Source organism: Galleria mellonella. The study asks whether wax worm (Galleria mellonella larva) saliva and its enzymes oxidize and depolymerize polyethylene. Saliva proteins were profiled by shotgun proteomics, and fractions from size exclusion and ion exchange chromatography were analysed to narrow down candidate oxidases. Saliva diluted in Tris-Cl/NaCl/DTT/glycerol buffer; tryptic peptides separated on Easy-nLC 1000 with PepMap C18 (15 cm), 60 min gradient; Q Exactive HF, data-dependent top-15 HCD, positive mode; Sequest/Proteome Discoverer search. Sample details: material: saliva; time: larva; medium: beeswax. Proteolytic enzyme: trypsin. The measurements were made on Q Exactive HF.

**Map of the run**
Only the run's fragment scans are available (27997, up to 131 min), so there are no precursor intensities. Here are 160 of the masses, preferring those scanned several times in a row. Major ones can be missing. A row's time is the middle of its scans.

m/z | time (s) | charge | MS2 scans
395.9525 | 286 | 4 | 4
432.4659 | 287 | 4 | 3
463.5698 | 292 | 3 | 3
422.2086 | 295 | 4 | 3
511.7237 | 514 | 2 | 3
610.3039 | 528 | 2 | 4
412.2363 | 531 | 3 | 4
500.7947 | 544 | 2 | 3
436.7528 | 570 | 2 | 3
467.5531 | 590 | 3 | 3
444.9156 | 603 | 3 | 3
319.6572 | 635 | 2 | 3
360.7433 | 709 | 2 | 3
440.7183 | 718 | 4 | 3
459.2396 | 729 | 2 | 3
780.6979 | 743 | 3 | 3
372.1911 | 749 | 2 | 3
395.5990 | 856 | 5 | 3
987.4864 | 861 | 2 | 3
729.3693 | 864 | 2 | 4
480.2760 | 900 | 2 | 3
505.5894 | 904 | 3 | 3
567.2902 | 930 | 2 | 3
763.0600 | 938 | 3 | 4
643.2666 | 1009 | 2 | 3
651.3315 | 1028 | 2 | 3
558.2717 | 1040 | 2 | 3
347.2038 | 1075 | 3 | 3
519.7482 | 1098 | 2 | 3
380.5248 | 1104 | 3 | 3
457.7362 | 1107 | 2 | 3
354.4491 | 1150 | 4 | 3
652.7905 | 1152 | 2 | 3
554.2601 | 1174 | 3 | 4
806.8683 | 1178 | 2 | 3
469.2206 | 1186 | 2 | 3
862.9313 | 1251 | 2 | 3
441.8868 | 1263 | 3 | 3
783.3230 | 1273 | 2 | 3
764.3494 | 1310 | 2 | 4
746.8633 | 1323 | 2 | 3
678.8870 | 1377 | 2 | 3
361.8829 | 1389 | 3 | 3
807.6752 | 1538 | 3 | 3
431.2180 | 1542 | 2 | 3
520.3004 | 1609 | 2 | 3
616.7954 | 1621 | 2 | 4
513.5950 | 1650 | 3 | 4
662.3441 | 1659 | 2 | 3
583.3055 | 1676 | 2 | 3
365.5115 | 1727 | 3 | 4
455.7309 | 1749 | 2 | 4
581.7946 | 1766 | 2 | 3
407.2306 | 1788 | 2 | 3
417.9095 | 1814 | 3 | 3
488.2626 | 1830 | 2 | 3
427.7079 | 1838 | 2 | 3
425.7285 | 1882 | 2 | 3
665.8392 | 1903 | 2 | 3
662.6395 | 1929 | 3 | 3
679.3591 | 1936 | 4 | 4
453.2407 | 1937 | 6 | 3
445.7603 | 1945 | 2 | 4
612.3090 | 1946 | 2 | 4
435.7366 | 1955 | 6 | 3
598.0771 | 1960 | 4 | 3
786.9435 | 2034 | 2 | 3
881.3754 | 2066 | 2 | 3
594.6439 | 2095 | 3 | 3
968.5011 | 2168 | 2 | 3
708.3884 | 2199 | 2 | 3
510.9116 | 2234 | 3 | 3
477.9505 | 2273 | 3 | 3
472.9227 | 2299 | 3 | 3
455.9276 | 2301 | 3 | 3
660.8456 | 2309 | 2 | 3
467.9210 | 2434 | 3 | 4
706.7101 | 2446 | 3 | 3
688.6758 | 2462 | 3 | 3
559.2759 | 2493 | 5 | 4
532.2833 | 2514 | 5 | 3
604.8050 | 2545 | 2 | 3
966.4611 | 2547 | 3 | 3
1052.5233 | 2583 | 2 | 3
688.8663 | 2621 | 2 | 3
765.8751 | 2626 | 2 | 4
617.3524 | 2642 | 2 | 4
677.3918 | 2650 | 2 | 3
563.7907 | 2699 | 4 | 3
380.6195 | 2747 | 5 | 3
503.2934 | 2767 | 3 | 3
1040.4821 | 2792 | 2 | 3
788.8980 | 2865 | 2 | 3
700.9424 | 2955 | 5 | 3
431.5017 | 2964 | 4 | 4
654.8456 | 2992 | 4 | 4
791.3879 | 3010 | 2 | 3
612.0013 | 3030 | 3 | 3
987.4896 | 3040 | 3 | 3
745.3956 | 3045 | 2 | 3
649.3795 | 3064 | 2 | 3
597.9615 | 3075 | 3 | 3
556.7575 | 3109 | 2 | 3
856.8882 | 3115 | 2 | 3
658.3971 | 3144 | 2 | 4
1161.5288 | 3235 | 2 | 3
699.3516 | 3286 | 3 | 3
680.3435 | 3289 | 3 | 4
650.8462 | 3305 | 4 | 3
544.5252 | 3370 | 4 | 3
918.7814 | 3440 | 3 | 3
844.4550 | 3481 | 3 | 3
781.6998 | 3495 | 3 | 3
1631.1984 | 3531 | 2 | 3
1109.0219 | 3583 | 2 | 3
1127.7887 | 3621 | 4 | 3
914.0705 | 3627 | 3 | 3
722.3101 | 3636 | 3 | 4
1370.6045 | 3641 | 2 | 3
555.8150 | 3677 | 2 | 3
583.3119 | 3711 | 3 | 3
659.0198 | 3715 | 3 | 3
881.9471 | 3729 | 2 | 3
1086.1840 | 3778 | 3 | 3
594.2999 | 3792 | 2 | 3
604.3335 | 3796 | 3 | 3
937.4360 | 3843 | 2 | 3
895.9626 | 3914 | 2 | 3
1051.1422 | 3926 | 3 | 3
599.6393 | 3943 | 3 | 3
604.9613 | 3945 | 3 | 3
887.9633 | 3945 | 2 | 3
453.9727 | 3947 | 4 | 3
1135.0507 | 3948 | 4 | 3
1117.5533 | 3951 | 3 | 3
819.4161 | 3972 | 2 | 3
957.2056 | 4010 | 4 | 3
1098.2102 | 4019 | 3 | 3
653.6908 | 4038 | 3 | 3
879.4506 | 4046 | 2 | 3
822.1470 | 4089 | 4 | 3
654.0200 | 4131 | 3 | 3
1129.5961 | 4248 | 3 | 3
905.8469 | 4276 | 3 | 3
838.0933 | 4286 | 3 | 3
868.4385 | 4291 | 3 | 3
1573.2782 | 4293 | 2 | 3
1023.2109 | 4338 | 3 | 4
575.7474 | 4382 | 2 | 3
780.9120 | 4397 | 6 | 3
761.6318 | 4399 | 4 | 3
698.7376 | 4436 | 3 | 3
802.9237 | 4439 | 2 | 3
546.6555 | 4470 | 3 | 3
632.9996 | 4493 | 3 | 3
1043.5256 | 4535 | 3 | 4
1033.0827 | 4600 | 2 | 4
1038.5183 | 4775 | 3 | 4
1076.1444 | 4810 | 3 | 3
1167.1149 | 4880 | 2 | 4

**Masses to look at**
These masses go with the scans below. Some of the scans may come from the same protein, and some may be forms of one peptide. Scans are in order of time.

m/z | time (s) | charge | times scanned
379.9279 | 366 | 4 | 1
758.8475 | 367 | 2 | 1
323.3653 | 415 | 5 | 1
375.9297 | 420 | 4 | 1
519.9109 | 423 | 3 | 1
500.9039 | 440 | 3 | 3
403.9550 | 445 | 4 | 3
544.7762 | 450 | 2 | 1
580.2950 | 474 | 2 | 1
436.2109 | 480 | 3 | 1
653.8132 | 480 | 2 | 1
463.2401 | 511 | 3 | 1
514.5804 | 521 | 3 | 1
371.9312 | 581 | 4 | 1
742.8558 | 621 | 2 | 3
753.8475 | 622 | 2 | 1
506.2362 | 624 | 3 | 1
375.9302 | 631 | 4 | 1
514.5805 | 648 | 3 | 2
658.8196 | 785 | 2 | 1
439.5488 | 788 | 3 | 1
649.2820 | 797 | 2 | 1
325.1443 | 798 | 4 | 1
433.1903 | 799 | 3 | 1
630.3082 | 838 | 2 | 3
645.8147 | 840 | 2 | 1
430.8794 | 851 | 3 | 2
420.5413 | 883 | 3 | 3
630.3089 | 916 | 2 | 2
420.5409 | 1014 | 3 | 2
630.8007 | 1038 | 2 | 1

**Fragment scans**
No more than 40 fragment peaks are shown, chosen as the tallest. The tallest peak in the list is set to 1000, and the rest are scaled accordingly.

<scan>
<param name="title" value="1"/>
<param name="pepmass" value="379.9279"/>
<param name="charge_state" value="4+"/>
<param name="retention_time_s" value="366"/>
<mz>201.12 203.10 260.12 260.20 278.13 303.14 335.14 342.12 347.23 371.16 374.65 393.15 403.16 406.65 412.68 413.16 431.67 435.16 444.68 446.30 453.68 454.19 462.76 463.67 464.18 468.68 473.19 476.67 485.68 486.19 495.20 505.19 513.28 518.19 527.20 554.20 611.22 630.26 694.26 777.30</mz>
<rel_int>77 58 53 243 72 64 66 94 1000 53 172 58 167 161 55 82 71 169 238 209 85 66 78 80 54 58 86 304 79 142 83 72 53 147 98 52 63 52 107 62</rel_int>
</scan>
Explained peaks: y2 +LK = 260.20, y3 +S = 347.23, y4 +V = 446.30, b3 +GHM(+15.99) = 342.12, b4 +A = 413.16, b7 2+ +M(+15.99)HD = 406.65, b8 2+ +G = 435.16, b9 2+ +T = 485.68, b3-CH4SO = 278.13, b9-H2O 2+ = 476.67, b10-H2O 2+ = 527.20, int TV = 201.12, int TT = 203.10
Likeliest peptide: GHM(+15.99)AM(+15.99)HDGTTVSLK 0.98

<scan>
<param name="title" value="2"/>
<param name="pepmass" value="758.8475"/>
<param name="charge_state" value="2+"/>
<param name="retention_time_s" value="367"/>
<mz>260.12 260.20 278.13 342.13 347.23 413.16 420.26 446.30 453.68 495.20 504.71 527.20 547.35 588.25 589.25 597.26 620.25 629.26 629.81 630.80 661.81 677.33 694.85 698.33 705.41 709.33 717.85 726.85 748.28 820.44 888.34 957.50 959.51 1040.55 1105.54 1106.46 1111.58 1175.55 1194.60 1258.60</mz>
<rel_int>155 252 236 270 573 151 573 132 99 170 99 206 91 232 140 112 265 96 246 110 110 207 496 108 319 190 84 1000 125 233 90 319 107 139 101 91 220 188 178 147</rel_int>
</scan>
The same neutral mass as scan 1, at another charge and at about the same time. Shared peaks include scan 1's b3, b4, y2, y3 and y4.
Explained peaks: y2 +LK = 260.20, y3 +S = 347.23, y4 +V = 446.30, y5 +T = 547.35, y7 +GT = 705.41, y8 +D = 820.44, y9 +H = 957.50, y12 2+ +M(+15.99)AM(+15.99) = 661.81, b3 +GHM(+15.99) = 342.13, b4 +A = 413.16, b12 2+ = 629.26, y10-CH4SO = 1040.55, y11-CH4SO = 1111.58, y12-CH4SO 2+ = 629.81, b3-CH4SO = 278.13, b7-CH4SO = 748.28, b10-H2O 2+ = 527.20, b12-H2O 2+ = 620.25, precursor-CH4SO 2+ = 726.85
Likeliest peptide: GHM(+15.99)AM(+15.99)HDGTTVSLK 0.99

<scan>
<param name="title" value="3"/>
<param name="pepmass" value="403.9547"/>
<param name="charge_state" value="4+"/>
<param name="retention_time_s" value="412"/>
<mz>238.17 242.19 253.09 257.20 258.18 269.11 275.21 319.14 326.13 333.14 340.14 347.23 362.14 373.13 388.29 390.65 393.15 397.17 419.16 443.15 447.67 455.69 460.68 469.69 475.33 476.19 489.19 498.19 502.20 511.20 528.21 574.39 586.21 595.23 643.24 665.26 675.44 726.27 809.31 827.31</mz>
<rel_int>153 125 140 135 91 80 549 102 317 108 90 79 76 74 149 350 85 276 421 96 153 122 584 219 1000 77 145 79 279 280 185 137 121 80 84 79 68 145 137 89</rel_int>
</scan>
Explained peaks: y2 +KK = 275.21, y3 +L = 388.29, y4 +S = 475.33, y4 2+ = 238.17, y5 +V = 574.39, y6 +T = 675.44, b3 +GHM = 326.13, b4 +A = 397.17, b5 +M = 528.21, b6 +H = 665.26, b6 2+ = 333.14, b7 2+ +D = 390.65, b8 2+ +G = 419.16, b9 2+ +T = 469.69, y2-H2O = 257.20, y2-NH3 = 258.18, b9-H2O 2+ = 460.68, b10-H2O 2+ = 511.20, int LK = 242.19, int HD = 253.09, int HM = 269.11, int HMA = 340.14
Likeliest peptide: GHMAMHDGTTVSLKK 0.99

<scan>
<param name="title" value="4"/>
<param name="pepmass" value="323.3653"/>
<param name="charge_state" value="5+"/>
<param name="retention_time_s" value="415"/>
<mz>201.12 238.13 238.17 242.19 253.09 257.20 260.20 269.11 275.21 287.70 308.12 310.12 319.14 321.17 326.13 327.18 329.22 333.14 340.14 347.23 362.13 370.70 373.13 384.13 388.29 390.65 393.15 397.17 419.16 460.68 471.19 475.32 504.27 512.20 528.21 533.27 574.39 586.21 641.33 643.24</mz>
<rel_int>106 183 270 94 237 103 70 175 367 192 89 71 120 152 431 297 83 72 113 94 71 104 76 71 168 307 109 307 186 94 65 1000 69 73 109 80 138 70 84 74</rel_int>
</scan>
The same neutral mass as scan 3, in a different charge state and at about the same time. The peaks in common include that scan's b6 2+, b7 2+, b8 2+, y2, y3, y4, y4 2+ and y5.
Explained peaks: y2 +KK = 275.21, y3 +L = 388.29, y4 +S = 475.32, y4 2+ = 238.17, y5 +V = 574.39, y5 2+ = 287.70, b3 +GHM = 326.13, b4 +A = 397.17, b5 +M = 528.21, b6 2+ +H = 333.14, b7 2+ +D = 390.65, b8 2+ +G = 419.16, y2-H2O = 257.20, y6-H2O 2+ = 329.22, b3-H2O = 308.12, b9-H2O 2+ = 460.68, int TV = 201.12, int LK = 242.19, int HD = 253.09, int HM = 269.11, int HDG = 310.12, int HMA = 340.14, int MHD = 384.13, int HMAM = 471.19
Likeliest peptide: GHMAMHDGTTVSLKK 0.99

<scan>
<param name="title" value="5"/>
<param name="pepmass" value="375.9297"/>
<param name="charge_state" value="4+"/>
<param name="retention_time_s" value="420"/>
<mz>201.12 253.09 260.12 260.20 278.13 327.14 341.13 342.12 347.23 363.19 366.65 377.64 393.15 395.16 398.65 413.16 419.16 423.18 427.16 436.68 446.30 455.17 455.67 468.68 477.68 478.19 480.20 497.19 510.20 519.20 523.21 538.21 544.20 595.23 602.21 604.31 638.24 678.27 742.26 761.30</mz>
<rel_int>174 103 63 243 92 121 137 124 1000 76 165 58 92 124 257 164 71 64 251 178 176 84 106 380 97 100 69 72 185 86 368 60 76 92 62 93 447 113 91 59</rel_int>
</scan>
Relative to scan 2, this peptide measures about 15.99 Da lighter. Shared peaks include that scan's b3, b4, y2, y3 and y4.
Explained peaks: y2 +LK = 260.20, y3 +S = 347.23, y4 +V = 446.30, b3 +GHM(+15.99) = 342.12, b4 +A = 413.16, b5 +M = 544.20, b6 2+ +H = 341.13, b7 2+ +D = 398.65, b8 2+ +G = 427.16, b9 2+ +T = 477.68, b3-CH4SO = 278.13, b5-CH4SO = 480.20, b9-H2O 2+ = 468.68, b10-H2O 2+ = 519.20, int TV = 201.12, int HD = 253.09, int AMHD = 455.17
Likeliest peptide: GHM(+15.99)AMHDGTTVSLK 0.98

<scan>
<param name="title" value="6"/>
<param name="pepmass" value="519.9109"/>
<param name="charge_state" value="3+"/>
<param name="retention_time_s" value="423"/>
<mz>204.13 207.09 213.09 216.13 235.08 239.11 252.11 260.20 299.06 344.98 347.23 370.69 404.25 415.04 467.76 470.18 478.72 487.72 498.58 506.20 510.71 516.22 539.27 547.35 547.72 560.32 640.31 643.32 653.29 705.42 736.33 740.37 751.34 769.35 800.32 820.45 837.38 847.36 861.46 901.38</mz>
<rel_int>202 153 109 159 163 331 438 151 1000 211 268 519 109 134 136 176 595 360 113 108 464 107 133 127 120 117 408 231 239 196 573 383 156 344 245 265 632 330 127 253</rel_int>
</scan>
Explained peaks: y2 +LK = 260.20, y3 +S = 347.23, y5 +TV = 547.35, y7 +GT = 705.42, y8 +D = 820.45, b2 +GH(+57.02) = 252.11, b4 +M(+15.99)A = 470.18, b9 2+ = 506.20, b10-H2O 2+ = 547.72, precursor-CH4SO 3+ = 498.58
Likeliest peptide: GH(+57.02)M(+15.99)AMHDGTTVSLK 0.40; or (+57.02)-GHM(+15.99)AMHDGTTVSLK 0.25; or (+57.02)-GHMAM(+15.99)HDGTTVSLK 0.05
Localization is not certain.

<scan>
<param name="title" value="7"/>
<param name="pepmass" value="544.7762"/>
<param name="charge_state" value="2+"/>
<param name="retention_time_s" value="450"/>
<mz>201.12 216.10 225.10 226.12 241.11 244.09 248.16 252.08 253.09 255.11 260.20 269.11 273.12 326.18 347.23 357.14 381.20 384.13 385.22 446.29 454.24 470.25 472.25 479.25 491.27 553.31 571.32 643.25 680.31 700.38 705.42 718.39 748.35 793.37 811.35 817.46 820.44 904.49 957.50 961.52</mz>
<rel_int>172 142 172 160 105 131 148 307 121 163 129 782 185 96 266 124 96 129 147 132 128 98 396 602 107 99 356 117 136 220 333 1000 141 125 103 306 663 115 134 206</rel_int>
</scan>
Relative to scan 5, this peptide measures about 412.15 Da lighter. Recurring here: scan 5's y2, y3 and y4.
Explained peaks: y2 +LK = 260.20, y3 +S = 347.23, y4 +V = 446.29, y7 +GTT = 705.42, y8 +D = 820.44, y9 +H = 957.50, y9 2+ = 479.25, b2 +MH = 269.11, b3 +D = 384.13, b6 +GTT = 643.25, y9-H2O 2+ = 470.25, b8-H2O = 811.35, a2 = 241.11
Likeliest peptide: MHDGTTVSLK 0.99

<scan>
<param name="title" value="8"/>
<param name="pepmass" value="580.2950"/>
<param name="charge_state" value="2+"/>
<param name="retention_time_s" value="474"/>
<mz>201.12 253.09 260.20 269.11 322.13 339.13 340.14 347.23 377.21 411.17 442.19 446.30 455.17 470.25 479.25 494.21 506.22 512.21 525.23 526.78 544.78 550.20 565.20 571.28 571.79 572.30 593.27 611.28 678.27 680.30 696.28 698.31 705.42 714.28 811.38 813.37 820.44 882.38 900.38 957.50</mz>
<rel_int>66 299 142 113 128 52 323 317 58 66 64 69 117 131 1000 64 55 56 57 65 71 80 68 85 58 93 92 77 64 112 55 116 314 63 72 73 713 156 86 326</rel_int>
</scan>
Relative to scan 7, the neutral mass is about 71.04 Da heavier. Recurring here: scan 7's y2, y3, y4, y7, y8, y9 and y9 2+. Shifted by that mass: scan 7's b2 to 340.14 (b3 here), b3 to 455.17 (b4 here), b6 to 714.28 (b7 here).
Explained peaks: y2 +LK = 260.20, y3 +S = 347.23, y4 +V = 446.30, y7 +GTT = 705.42, y8 +D = 820.44, y9 +H = 957.50, y9 2+ = 479.25, y10 2+ +M = 544.78, b3 +AMH = 340.14, b4 +D = 455.17, b7 +GTT = 714.28, b8 +V = 813.37, b9 +S = 900.38, y9-H2O 2+ = 470.25, b3-H2O = 322.13, b7-H2O = 696.28, b9-H2O = 882.38, int TV = 201.12, int HD = 253.09, int MH = 269.11
Likeliest peptide: AMHDGTTVSLK 0.99

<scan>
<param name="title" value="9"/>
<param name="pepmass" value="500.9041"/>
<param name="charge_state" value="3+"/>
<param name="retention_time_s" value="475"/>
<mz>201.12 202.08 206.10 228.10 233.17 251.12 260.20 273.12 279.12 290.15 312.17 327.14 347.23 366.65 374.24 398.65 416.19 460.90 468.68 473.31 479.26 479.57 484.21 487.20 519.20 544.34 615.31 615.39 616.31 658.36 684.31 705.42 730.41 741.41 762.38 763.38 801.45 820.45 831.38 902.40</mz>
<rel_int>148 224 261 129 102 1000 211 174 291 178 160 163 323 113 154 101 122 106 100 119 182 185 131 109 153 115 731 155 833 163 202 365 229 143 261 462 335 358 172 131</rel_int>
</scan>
Same neutral mass as scan 5, in a different charge state. Shared peaks include scan 5's b7 2+, y2 and y3.
Explained peaks: y2 +LK = 260.20, y3 +S = 347.23, y7 = 705.42, y8 +D = 820.45, y9 2+ +H = 479.26, b7 2+ = 398.65, b9-H2O 2+ = 468.68, b10-H2O 2+ = 519.20, precursor-CH4SO 3+ = 479.57
Likeliest peptide: GHM(+15.99)AMHDGTTVSLK 0.65; or GHMAM(+15.99)HDGTTVSLK 0.25
Localization is not certain.

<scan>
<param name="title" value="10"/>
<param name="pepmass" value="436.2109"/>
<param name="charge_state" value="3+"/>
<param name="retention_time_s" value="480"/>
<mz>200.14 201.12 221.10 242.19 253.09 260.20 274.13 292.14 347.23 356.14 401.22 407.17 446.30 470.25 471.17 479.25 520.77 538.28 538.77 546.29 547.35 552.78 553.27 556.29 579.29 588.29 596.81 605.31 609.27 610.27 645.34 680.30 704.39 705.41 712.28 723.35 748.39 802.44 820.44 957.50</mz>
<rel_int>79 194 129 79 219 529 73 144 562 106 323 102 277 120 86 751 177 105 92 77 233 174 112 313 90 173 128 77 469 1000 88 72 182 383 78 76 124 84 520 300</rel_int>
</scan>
Relative to scan 5, the neutral mass is about 194.08 Da lighter. The peaks in common include scan 5's y2, y3 and y4.
Explained peaks: y2 +LK = 260.20, y3 +S = 347.23, y4 +V = 446.30, y7 +GTT = 705.41, y8 +D = 820.44, y9 +H = 957.50, y9 2+ = 479.25, y10 2+ +M(+15.99) = 552.78, y11 2+ +A = 588.29, y2-H2O = 242.19, y8-H2O = 802.44, y9-H2O 2+ = 470.25, y10-CH4SO 2+ = 520.77, y11-CH4SO 2+ = 556.29, y11-H2O 2+ = 579.29, int TV = 201.12, int HD = 253.09, int AM(+15.99)H = 356.14, int AM(+15.99)HD = 471.17
Likeliest peptide: MAM(+15.99)HDGTTVSLK 0.95

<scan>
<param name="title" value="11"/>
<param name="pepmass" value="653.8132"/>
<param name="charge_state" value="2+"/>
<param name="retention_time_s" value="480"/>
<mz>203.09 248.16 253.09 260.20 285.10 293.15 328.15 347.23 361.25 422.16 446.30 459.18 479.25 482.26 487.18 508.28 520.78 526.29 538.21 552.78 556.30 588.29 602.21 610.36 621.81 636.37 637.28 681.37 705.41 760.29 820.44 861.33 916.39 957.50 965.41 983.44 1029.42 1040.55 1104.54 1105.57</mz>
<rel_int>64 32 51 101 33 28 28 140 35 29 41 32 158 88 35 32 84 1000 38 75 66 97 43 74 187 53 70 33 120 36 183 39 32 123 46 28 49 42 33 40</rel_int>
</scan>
The same neutral mass as scan 10, in a different charge state and at about the same time. Shared peaks include that scan's y3, y4, y7, y8, y9, y9 2+, y10 2+ and y11 2+.
Explained peaks: y2 +LK = 260.20, y3 +S = 347.23, y4 +V = 446.30, y7 +GTT = 705.41, y8 +D = 820.44, y9 +H = 957.50, y9 2+ = 479.25, y10 +M(+15.99) = 1104.54, y10 2+ = 552.78, y11 2+ +A = 588.29, b2 +MA = 203.09, b4 +M(+15.99)H = 487.18, b5 +D = 602.21, b7 +GT = 760.29, b8 +T = 861.33, y10-CH4SO = 1040.55, y10-CH4SO 2+ = 520.78, y11-CH4SO 2+ = 556.30, b5-CH4SO = 538.21, b8-H2O 2+ = 422.16, b10-H2O = 1029.42, a4 = 459.18, precursor-CH4SO 2+ = 621.81
Likeliest peptide: MAM(+15.99)HDGTTVSLK 0.99

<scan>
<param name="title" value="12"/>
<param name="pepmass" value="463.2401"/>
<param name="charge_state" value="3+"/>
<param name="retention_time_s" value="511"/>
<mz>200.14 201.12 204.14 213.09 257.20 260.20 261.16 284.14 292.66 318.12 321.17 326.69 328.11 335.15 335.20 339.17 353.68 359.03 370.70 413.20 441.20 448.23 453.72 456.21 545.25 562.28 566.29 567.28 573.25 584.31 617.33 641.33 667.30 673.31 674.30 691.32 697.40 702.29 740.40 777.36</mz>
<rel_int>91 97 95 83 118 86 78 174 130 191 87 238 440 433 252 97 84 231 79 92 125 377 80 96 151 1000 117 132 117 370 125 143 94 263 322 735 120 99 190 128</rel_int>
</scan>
Explained peaks: y2 +C(+57.02)R = 335.15, y3 +L = 448.23, y4 +N = 562.28, y5 +E = 691.32, b2 +KK = 257.20, b5 +PDD = 584.31, b5 2+ = 292.66, b6 +I = 697.40, y2-NH3 = 318.12, y4-NH3 = 545.25, y5-H2O = 673.31, y5-NH3 = 674.30, b5-H2O = 566.29, b5-NH3 = 567.28, b5-NH3 2+ = 284.14, int PD = 213.09, int PDD = 328.11, int PDDI = 441.20, int KPDD = 456.21
Likeliest peptide: KKPDDIENLC(+57.02)R 0.99

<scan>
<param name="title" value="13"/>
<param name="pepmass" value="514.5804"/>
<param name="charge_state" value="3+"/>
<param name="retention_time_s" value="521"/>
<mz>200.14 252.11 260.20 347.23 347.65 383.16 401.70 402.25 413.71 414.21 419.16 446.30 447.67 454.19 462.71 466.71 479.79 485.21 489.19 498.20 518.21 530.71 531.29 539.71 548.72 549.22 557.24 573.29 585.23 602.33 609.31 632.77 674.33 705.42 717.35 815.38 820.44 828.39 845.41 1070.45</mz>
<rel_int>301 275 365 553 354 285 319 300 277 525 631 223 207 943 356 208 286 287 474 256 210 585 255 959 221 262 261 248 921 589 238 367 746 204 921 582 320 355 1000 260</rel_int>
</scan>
Explained peaks: y2 +LK = 260.20, y3 +S = 347.23, y4 +V = 446.30, y7 +GTT = 705.42, y8 +D = 820.44, b2 +(+57.02)-GH = 252.11, b4 +MA = 454.19, b5 +M = 585.23, b7 2+ +HD = 419.16, b8 2+ +G = 447.67, b9 2+ +T = 498.20, b10 2+ +T = 548.72, b9-H2O 2+ = 489.19, b10-H2O 2+ = 539.71, b12-H2O 2+ = 632.77, a5 = 557.24, b10 2+ isotope = 549.22
Likeliest peptide: (+57.02)-GHMAMHDGTTVSLK 0.40; or GH(+57.02)MAMHDGTTVSLK 0.20; or GHM(+57.02)AMHDGTTVSLK 0.10
Localization is not certain.

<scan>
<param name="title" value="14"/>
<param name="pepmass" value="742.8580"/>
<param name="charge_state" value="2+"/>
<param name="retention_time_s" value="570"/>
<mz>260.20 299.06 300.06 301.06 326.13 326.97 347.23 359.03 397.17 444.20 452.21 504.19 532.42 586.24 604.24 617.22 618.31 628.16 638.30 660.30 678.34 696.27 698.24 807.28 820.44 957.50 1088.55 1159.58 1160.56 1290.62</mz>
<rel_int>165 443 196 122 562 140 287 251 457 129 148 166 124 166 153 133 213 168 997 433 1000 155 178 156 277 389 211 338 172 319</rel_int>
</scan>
Compared with scan 5, this peptide measures about 15.99 Da lighter. Shared peaks include scan 5's y2 and y3. Shifted by that mass: scan 5's b3 to 326.13, b4 to 397.17.
Explained peaks: y2 +LK = 260.20, y3 +S = 347.23, y8 = 820.44, y9 +H = 957.50, y10 +M = 1088.55, y11 +A = 1159.58, y12 +M = 1290.62, b3 +GHM = 326.13, b4 +A = 397.17
Likeliest peptide: GHMAMHDGTTVSLK 0.99

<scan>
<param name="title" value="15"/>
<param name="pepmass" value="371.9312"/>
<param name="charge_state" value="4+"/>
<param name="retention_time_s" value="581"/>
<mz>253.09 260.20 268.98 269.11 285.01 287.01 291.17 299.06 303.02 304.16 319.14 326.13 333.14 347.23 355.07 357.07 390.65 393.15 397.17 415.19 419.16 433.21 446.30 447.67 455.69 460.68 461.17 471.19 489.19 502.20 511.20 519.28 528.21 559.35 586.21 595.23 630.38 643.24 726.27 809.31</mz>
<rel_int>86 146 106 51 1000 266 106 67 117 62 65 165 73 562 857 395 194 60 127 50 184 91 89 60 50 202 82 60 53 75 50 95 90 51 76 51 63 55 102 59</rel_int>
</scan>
The same neutral mass as scan 14, in a different charge state and at about the same time. Recurring here: scan 14's b3, b4, y2 and y3.
Explained peaks: y2 +LK = 260.20, y3 +S = 347.23, y4 +V = 446.30, b3 +GHM = 326.13, b4 +A = 397.17, b5 +M = 528.21, b6 2+ +H = 333.14, b7 2+ +D = 390.65, b8 2+ +G = 419.16, y6-H2O = 630.38, b9-H2O 2+ = 460.68, b10-H2O 2+ = 511.20, int HMAM = 471.19
Likeliest peptide: GHMAMHDGTTVSLK 0.99

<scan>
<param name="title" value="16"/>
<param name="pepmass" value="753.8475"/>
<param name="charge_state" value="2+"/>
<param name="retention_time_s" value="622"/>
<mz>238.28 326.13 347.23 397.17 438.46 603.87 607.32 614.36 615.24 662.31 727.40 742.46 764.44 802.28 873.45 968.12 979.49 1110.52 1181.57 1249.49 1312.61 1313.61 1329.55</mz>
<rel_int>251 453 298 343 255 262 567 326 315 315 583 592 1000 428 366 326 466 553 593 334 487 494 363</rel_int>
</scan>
Explained peaks: y3 +SLK = 347.23, y9 = 979.49, y10 +M = 1110.52, y11 +A = 1181.57, y12 +M = 1312.61, b3 +GHM = 326.13, b4 +A = 397.17, b7 +MHD(+21.98) = 802.28, b12-H2O 2+ = 615.24, y12 isotope = 1313.61
Likeliest peptide: GHMAMHDGTTVSLK with a sodium ion in place of a proton (+21.982 Da); the site is not settled 0.40

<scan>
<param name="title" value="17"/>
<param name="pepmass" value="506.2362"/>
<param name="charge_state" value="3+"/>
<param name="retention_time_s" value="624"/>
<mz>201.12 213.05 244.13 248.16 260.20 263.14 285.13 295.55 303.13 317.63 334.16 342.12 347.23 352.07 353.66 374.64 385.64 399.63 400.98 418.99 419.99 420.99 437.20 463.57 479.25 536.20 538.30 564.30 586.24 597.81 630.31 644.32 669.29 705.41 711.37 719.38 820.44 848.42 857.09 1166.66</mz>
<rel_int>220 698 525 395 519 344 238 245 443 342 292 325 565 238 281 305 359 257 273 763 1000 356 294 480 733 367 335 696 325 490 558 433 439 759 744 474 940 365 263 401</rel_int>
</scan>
Same neutral mass as scan 1, at another charge, but 4 min later. Shared peaks include scan 1's b3, y2 and y3.
Explained peaks: y2 +LK = 260.20, y3 +S = 347.23, y7 = 705.41, y8 +D = 820.44, y9 2+ +H = 479.25, b3 +GHM(+15.99) = 342.12, b10 2+ = 536.20
Likeliest peptide: GHM(+15.99)AM(+15.99)HDGTTVSLK 0.99

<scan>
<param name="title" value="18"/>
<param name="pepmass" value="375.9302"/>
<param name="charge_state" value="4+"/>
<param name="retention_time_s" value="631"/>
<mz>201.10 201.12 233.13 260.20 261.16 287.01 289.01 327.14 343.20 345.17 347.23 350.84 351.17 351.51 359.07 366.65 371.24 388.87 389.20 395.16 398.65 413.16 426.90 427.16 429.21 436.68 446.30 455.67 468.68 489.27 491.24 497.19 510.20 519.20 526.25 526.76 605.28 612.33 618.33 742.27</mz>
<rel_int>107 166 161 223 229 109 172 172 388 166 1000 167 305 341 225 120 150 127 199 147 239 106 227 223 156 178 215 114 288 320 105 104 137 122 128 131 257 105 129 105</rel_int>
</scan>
Same precursor as scan 5, but 4 min later. The peaks in common include that scan's b4, b7 2+, b8 2+, y2, y3 and y4.
Explained peaks: y2 +LK = 260.20, y3 +S = 347.23, y4 +V = 446.30, b4 = 413.16, b7 2+ +MHD = 398.65, b8 2+ +G = 427.16, b9-H2O 2+ = 468.68, b10-H2O 2+ = 519.20, int TTVS = 389.20
Likeliest peptide: GHM(+15.99)AMHDGTTVSLK 0.80; or GHMAM(+15.99)HDGTTVSLK 0.10
Localization is not certain.

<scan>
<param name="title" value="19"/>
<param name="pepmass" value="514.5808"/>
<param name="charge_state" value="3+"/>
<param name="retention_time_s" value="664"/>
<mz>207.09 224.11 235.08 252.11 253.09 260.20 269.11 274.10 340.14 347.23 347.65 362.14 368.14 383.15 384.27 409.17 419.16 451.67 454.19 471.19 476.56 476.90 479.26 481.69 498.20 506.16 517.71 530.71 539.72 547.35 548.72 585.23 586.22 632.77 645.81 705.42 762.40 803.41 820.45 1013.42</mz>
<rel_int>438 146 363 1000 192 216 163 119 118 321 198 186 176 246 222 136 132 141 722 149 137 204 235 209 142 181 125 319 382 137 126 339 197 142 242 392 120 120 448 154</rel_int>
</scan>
Explained peaks: y2 +LK = 260.20, y3 +S = 347.23, y5 +TV = 547.35, y7 +GT = 705.42, y8 +D = 820.45, y9 2+ +H = 479.26, y12 2+ +MAM = 645.81, y13 3+ +H = 476.56, b2 +(+57.02)-GH = 252.11, b3 +M = 383.15, b4 +A = 454.19, b5 +M = 585.23, b7 2+ +HD = 419.16, b9 2+ +GT = 498.20, b10 2+ +T = 548.72, y8-NH3 = 803.41, b10-H2O 2+ = 539.72, b12-H2O 2+ = 632.77, a2 = 224.11, int HD = 253.09, int HM = 269.11, int DGT = 274.10, int HMA = 340.14, int HMAM = 471.19, y13 3+ isotope = 476.90
Likeliest peptide: (+57.02)-GHMAMHDGTTVSLK 0.50; or GH(+57.02)MAMHDGTTVSLK 0.25
Localization is not certain.

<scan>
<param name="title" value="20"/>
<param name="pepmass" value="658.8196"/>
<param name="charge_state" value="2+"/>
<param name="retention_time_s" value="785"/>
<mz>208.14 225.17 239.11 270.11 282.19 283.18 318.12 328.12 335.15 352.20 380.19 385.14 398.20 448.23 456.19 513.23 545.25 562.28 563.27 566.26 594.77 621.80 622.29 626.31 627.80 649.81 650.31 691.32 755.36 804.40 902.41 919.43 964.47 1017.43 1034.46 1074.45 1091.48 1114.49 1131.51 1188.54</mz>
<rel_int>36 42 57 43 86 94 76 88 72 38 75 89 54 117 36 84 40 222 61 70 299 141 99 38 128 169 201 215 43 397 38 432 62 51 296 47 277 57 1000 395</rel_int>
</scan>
Against scan 12, the neutral mass is about 71.07 Da lighter. Shared peaks include that scan's y2, y3, y4 and y5. Shifted by that mass: that scan's b5 to 513.23 (b4 here), b6 to 626.31 (b5 here).
Explained peaks: y2 +C(+57.02)R = 335.15, y3 +L = 448.23, y4 +N = 562.28, y5 +E = 691.32, y6 +I = 804.40, y7 +D = 919.43, y8 +D = 1034.46, y9 +P = 1131.51, y9 2+ = 566.26, b2 +(+57.02)-KP = 283.18, b3 +D = 398.20, b4 +D = 513.23, b5 +I = 626.31, b6 +E = 755.36, y2-NH3 = 318.12, y4-NH3 = 545.25, y7-NH3 = 902.41, y8-NH3 = 1017.43, y9-NH3 = 1114.49, b3-H2O = 380.19, precursor-H2O 2+ = 649.81, int PDD = 328.12, precursor-H2O 2+ isotope = 650.31
Likeliest peptide: (+57.02)-KPDDIENLC(+57.02)R 0.55; or K(+57.02)PDDIENLC(+57.02)R 0.20
Localization is not certain.

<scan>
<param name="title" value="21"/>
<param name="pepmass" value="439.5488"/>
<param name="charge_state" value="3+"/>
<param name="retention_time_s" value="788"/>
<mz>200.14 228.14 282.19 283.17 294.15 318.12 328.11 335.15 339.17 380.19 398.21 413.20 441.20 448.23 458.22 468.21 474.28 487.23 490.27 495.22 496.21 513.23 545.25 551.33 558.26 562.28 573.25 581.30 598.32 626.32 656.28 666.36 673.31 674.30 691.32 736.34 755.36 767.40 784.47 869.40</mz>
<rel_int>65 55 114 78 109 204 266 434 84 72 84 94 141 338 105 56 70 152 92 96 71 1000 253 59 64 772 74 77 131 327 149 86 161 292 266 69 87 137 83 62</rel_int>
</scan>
Explained peaks: y2 +C(+57.02)R = 335.15, y3 +L = 448.23, y4 +N = 562.28, y5 +E = 691.32, b2 +(+57.02)-KP = 283.17, b3 +D = 398.21, b4 +D = 513.23, b5 +I = 626.32, b6 +E = 755.36, b7 +N = 869.40, y2-NH3 = 318.12, y4-NH3 = 545.25, y5-H2O = 673.31, y5-NH3 = 674.30, b3-H2O = 380.19, b4-H2O = 495.22, b4-NH3 = 496.21, a5 = 598.32, int NL-CO = 200.14, int NL = 228.14, int PDD = 328.11, int PDDI = 441.20
Likeliest peptide: (+57.02)-KPDDIENLC(+57.02)R 0.50; or K(+57.02)PDDIENLC(+57.02)R 0.20; or KPD(+57.02)DIENLC(+57.02)R 0.05
Localization is not certain.

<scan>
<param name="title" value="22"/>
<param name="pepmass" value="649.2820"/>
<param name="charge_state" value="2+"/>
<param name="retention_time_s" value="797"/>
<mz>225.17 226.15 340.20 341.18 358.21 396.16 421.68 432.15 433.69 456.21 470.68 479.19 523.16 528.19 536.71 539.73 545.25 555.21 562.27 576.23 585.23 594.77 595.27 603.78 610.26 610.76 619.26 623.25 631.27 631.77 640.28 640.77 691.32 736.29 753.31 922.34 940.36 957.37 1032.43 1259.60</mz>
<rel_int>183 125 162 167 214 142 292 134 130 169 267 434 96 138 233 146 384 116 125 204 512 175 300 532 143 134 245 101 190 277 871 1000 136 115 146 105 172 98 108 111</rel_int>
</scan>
Explained peaks: nothing assigned
Likeliest peptide: unassigned

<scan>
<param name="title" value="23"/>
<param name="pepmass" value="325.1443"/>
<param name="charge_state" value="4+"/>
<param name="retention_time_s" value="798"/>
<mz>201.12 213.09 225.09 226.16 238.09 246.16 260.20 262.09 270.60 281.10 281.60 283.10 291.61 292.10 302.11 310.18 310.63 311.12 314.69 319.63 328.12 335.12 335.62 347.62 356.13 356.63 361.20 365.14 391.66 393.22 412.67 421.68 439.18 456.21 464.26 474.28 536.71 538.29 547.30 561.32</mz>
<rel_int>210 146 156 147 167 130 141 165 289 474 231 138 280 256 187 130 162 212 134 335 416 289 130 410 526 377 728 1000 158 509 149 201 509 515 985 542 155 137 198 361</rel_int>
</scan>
Explained peaks: nothing assigned
Likeliest peptide: unassigned

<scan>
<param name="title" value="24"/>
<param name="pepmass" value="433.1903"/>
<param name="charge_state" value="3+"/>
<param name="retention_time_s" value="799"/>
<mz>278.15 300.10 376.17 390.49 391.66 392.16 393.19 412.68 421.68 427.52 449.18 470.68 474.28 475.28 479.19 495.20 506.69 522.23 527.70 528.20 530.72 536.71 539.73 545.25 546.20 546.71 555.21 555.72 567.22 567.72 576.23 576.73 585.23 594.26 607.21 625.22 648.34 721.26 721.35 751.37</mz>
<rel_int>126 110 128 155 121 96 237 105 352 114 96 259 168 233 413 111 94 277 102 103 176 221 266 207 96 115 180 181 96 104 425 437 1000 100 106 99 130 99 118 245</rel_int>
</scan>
Explained peaks: nothing assigned
Likeliest peptide: no reliable match

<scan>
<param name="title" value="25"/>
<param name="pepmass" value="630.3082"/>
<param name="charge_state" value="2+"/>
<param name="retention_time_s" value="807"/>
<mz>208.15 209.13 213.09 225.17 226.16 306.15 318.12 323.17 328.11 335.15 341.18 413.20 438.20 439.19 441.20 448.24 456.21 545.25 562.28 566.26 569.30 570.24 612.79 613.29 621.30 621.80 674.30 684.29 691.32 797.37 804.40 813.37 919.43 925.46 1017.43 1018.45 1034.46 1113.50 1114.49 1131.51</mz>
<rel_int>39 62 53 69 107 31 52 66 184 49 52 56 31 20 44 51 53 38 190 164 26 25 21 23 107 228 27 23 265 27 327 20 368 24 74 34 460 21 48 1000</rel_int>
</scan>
Against scan 12, this peptide measures about 128.10 Da lighter. Recurring here: scan 12's y2, y3, y4 and y5. Shifted by that mass: that scan's b5 to 456.21 (b4 here), b6 to 569.30 (b5 here).
Explained peaks: y2 +C(+57.02)R = 335.15, y3 +L = 448.24, y4 +N = 562.28, y5 +E = 691.32, y6 +I = 804.40, y7 +D = 919.43, y8 +D = 1034.46, y9 +P = 1131.51, y9 2+ = 566.26, b2 +KP = 226.16, b3 +D = 341.18, b4 +D = 456.21, b5 +I = 569.30, b8 +ENL = 925.46, y2-NH3 = 318.12, y4-NH3 = 545.25, y5-NH3 = 674.30, y8-NH3 = 1017.43, y9-H2O = 1113.50, y9-NH3 = 1114.49, b2-H2O = 208.15, b2-NH3 = 209.13, b3-H2O = 323.17, b4-H2O = 438.20, b4-NH3 = 439.19, precursor-H2O 2+ = 621.30, precursor-NH3 2+ = 621.80, int PD = 213.09, int PDD = 328.11, int PDDI = 441.20, int PDDIE = 570.24, int PDDIEN = 684.29
Likeliest peptide: KPDDIENLC(+57.02)R 0.99

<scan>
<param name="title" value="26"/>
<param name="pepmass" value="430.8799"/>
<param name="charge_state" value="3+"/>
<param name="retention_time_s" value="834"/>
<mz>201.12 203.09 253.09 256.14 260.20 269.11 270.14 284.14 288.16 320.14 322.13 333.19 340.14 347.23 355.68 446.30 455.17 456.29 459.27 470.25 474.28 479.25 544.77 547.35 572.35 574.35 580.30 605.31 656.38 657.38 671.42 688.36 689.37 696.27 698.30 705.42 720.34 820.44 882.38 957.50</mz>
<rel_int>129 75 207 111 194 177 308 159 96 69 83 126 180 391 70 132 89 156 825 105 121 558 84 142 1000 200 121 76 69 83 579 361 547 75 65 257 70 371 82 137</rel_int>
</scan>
Compared with scan 10, this peptide measures about 15.99 Da lighter. Recurring here: scan 10's y2, y3, y4, y7, y8, y9 and y9 2+. Moved by the same mass, divided by the ion's charge: scan 10's y10 2+ to 544.77, y11 2+ to 580.30.
Explained peaks: y2 +LK = 260.20, y3 +S = 347.23, y4 +V = 446.30, y5 +T = 547.35, y7 +GT = 705.42, y8 +D = 820.44, y9 +H = 957.50, y9 2+ = 479.25, y10 2+ +M = 544.77, y11 2+ +A = 580.30, b2 +MA = 203.09, y9-H2O 2+ = 470.25, int TVS-H2O = 270.14, int TVS = 288.16, int AMH = 340.14, int AMHD = 455.17
Likeliest peptide: MAMHDGTTVSLK 0.99

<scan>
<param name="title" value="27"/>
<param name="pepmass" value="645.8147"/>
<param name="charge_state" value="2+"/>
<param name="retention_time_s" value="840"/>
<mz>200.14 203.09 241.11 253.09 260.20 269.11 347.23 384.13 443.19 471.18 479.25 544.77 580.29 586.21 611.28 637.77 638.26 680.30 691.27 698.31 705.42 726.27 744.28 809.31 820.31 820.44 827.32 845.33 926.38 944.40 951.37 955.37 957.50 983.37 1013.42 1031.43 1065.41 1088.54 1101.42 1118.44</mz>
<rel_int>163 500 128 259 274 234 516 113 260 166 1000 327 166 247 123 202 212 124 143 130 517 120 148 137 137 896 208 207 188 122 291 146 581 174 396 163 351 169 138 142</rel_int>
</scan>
Same neutral mass as scan 26, in a different charge state and at about the same time. Recurring here: that scan's y2, y3, y7, y8, y9, y9 2+, y10 2+ and y11 2+.
Explained peaks: y2 +LK = 260.20, y3 +S = 347.23, y7 = 705.42, y8 +D = 820.44, y9 +H = 957.50, y9 2+ = 479.25, y10 +M = 1088.54, y10 2+ = 544.77, y11 2+ +A = 580.29, b2 +MA = 203.09, b4 +MH = 471.18, b5 +D = 586.21, b7 +GT = 744.28, b8 +T = 845.33, b9 +V = 944.40, b10 +S = 1031.43, b7-H2O = 726.27, b8-H2O = 827.32, b9-H2O = 926.38, b10-H2O = 1013.42, a4 = 443.19, int MH-CO = 241.11, int HD = 253.09, int MH = 269.11, int MHD = 384.13
Likeliest peptide: MAMHDGTTVSLK 0.99

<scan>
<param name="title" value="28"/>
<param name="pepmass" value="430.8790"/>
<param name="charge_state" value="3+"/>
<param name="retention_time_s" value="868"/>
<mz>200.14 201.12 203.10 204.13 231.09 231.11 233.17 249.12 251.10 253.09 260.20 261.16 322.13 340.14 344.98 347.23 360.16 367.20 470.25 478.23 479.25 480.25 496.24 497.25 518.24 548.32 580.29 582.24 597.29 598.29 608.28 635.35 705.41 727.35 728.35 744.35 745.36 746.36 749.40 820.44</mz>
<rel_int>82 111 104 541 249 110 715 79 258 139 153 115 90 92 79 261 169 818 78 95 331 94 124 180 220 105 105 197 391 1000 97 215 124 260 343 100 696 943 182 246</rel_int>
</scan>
Same neutral mass as scan 27, at another charge and at about the same time. The peaks in common include that scan's y2, y3, y7, y8, y9 2+ and y11 2+.
Explained peaks: y2 +LK = 260.20, y3 +S = 347.23, y7 = 705.41, y8 +D = 820.44, y9 2+ +H = 479.25, y11 2+ +AM = 580.29, y9-H2O 2+ = 470.25
Likeliest peptide: MAMHDGTTVSLK 0.90

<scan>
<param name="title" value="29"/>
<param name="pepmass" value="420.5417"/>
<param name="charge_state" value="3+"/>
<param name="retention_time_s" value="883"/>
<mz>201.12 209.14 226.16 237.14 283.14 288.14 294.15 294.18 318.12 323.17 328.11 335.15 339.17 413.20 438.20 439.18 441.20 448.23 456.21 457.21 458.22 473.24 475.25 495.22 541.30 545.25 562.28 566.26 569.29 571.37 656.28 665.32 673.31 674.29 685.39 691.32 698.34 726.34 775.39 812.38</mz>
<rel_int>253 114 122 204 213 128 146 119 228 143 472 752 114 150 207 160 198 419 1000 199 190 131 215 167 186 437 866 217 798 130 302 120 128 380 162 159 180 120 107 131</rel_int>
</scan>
Same neutral mass as scan 25, at another charge. The peaks in common include that scan's b2, b4, b5, y2, y3, y4, y5 and y9 2+.
Explained peaks: y2 +C(+57.02)R = 335.15, y3 +L = 448.23, y4 +N = 562.28, y5 +E = 691.32, y9 2+ = 566.26, b2 +KP = 226.16, b4 +DD = 456.21, b5 +I = 569.29, b6 +E = 698.34, b7 +N = 812.38, y2-NH3 = 318.12, y4-NH3 = 545.25, y5-H2O = 673.31, y5-NH3 = 674.29, b3-H2O = 323.17, b4-H2O = 438.20, b4-NH3 = 439.18, a5 = 541.30, int PDD = 328.11, int PDDI = 441.20
Likeliest peptide: KPDDIENLC(+57.02)R 0.99

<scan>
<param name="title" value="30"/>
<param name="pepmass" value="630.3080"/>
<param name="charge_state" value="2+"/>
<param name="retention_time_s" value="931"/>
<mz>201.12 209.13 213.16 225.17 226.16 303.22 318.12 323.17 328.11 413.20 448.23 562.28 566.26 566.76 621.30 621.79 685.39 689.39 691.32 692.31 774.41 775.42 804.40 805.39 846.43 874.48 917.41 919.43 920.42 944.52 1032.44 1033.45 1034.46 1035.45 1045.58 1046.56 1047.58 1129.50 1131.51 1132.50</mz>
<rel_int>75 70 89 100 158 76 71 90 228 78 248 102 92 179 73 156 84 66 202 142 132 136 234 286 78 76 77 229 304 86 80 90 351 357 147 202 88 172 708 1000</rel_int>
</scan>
Same precursor as scan 25, but 2 min later. The peaks in common include scan 25's y3, y4, y5, y6, y7, y8, y9 and y9 2+.
Explained peaks: y3 +LC(+57.02)R = 448.23, y4 +N = 562.28, y5 +E = 691.32, y6 +I = 804.40, y7 +D = 919.43, y8 +D = 1034.46, y9 +P = 1131.51, y9 2+ = 566.26, b2 +KP = 226.16, y2-NH3 = 318.12, b2-NH3 = 209.13, b3-H2O = 323.17, precursor-H2O 2+ = 621.30, precursor-NH3 2+ = 621.79, int PDD = 328.11
Likeliest peptide: KPDDIENLC(+57.02)R 0.99

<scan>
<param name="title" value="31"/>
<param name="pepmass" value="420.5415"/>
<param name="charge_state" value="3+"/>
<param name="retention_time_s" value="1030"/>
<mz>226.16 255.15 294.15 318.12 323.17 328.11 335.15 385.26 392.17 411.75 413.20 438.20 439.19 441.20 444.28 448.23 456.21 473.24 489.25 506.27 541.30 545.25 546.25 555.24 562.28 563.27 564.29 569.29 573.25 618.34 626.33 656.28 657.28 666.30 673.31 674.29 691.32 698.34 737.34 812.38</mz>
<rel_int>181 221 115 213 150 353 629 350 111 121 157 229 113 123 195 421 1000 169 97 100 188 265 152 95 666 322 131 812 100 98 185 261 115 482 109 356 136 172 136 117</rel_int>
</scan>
The same precursor as scan 29, but 2 min later. The peaks in common include scan 29's b4, b5, b6, b7, y2, y3, y4 and y5.
Explained peaks: y2 +C(+57.02)R = 335.15, y3 +L = 448.23, y4 +N = 562.28, y5 +E = 691.32, b2 +KP = 226.16, b4 +DD = 456.21, b5 +I = 569.29, b6 +E = 698.34, b7 +N = 812.38, y2-NH3 = 318.12, y4-NH3 = 545.25, y5-H2O = 673.31, y5-NH3 = 674.29, b3-H2O = 323.17, b4-H2O = 438.20, a5 = 541.30, int PDD = 328.11, int PDDI = 441.20
Likeliest peptide: KPDDIENLC(+57.02)R 0.99

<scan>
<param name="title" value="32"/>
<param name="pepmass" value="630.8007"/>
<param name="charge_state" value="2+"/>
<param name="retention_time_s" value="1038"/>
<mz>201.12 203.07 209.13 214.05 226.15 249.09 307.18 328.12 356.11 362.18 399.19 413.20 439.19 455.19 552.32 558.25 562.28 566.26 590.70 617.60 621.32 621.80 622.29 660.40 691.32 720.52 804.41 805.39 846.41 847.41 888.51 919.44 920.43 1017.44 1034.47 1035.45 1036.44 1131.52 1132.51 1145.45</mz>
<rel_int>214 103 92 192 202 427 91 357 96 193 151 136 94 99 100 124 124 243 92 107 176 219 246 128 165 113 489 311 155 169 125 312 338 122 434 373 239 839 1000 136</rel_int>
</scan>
Explained peaks: y4 = 562.28, y5 +E = 691.32, y6 +I = 804.41, y7 +D = 919.44, y8 +D = 1034.47, y9 +P = 1131.52, y9 2+ = 566.26, b2 +KP = 226.15, y8-NH3 = 1017.44, b2-NH3 = 209.13, b4-NH3 = 439.19, precursor-NH3 2+ = 621.80, int PDD = 328.12
Likeliest peptide: KPDDIENLC(+57.02)R selected as M+1 0.45

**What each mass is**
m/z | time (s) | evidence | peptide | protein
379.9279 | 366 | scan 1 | GHM(+15.99)AM(+15.99)HDGTTVSLK | Basic juvenile hormone-suppressible protein 1 (A0A6J1WF64)
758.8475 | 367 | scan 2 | GHM(+15.99)AM(+15.99)HDGTTVSLK | Basic juvenile hormone-suppressible protein 1 (A0A6J1WF64)
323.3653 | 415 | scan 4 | GHMAMHDGTTVSLKK | Basic juvenile hormone-suppressible protein 1 (A0A6J1WF64)
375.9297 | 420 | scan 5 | GHM(+15.99)AMHDGTTVSLK | Basic juvenile hormone-suppressible protein 1 (A0A6J1WF64)
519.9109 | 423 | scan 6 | GH(+57.02)M(+15.99)AMHDGTTVSLK (only a guess) | Basic juvenile hormone-suppressible protein 1 (A0A6J1WF64), if the peptide is right
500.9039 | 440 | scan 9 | GHM(+15.99)AMHDGTTVSLK (site uncertain) | Basic juvenile hormone-suppressible protein 1 (A0A6J1WF64)
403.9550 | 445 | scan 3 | GHMAMHDGTTVSLKK | Basic juvenile hormone-suppressible protein 1 (A0A6J1WF64)
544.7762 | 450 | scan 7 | MHDGTTVSLK | Basic juvenile hormone-suppressible protein 1 (A0A6J1WF64)
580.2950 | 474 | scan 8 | AMHDGTTVSLK | Basic juvenile hormone-suppressible protein 1 (A0A6J1WF64)
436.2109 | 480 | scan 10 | MAM(+15.99)HDGTTVSLK | Basic juvenile hormone-suppressible protein 1 (A0A6J1WF64)
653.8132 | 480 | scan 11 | MAM(+15.99)HDGTTVSLK | Basic juvenile hormone-suppressible protein 1 (A0A6J1WF64)
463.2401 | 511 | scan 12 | KKPDDIENLC(+57.02)R | Basic juvenile hormone-suppressible protein 1 (A0A6J1WF64)
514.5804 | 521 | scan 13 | (+57.02)-GHMAMHDGTTVSLK (only a guess) | Basic juvenile hormone-suppressible protein 1 (A0A6J1WF64), if the peptide is right
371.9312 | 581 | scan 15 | GHMAMHDGTTVSLK | Basic juvenile hormone-suppressible protein 1 (A0A6J1WF64)
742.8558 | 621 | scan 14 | GHMAMHDGTTVSLK | Basic juvenile hormone-suppressible protein 1 (A0A6J1WF64)
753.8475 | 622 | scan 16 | GHMAMHDGTTVSLK with a sodium ion in place of a proton (+21.982 Da); the site is not settled (only a guess) | Basic juvenile hormone-suppressible protein 1 (A0A6J1WF64), if the peptide is right
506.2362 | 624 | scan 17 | GHM(+15.99)AM(+15.99)HDGTTVSLK | Basic juvenile hormone-suppressible protein 1 (A0A6J1WF64)
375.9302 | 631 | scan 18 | GHM(+15.99)AMHDGTTVSLK (site uncertain) | Basic juvenile hormone-suppressible protein 1 (A0A6J1WF64)
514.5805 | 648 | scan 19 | (+57.02)-GHMAMHDGTTVSLK (only a guess) | Basic juvenile hormone-suppressible protein 1 (A0A6J1WF64), if the peptide is right
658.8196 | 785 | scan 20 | (+57.02)-KPDDIENLC(+57.02)R (uncertain) | Basic juvenile hormone-suppressible protein 1 (A0A6J1WF64), if the peptide is right
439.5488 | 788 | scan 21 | (+57.02)-KPDDIENLC(+57.02)R (only a guess) | Basic juvenile hormone-suppressible protein 1 (A0A6J1WF64), if the peptide is right
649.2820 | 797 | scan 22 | unassigned | -
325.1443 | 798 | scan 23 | unassigned | -
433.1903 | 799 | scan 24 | unassigned | -
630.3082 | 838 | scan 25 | KPDDIENLC(+57.02)R | Basic juvenile hormone-suppressible protein 1 (A0A6J1WF64)
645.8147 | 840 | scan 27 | MAMHDGTTVSLK | Basic juvenile hormone-suppressible protein 1 (A0A6J1WF64)
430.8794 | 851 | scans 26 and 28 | MAMHDGTTVSLK | Basic juvenile hormone-suppressible protein 1 (A0A6J1WF64)
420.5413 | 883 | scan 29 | KPDDIENLC(+57.02)R | Basic juvenile hormone-suppressible protein 1 (A0A6J1WF64)
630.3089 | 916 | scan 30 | KPDDIENLC(+57.02)R | Basic juvenile hormone-suppressible protein 1 (A0A6J1WF64)
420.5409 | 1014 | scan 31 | KPDDIENLC(+57.02)R | Basic juvenile hormone-suppressible protein 1 (A0A6J1WF64)
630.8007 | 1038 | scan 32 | KPDDIENLC(+57.02)R selected as M+1 (only a guess) | Basic juvenile hormone-suppressible protein 1 (A0A6J1WF64), if the peptide is right

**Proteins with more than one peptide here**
- Scans 1, 2, 3, 4, 5, 7, 8, 9, 10, 11, 12, 14, 15, 17, 18, 25, 26, 27, 28, 29, 30 and 31: 7 peptides of Basic juvenile hormone-suppressible protein 1 (LOC113509921, A0A6J1WF64). These scans cover residues 355-378 of its 752 residues. Scans 6, 13, 16, 19, 20, 21 and 32 may belong here too.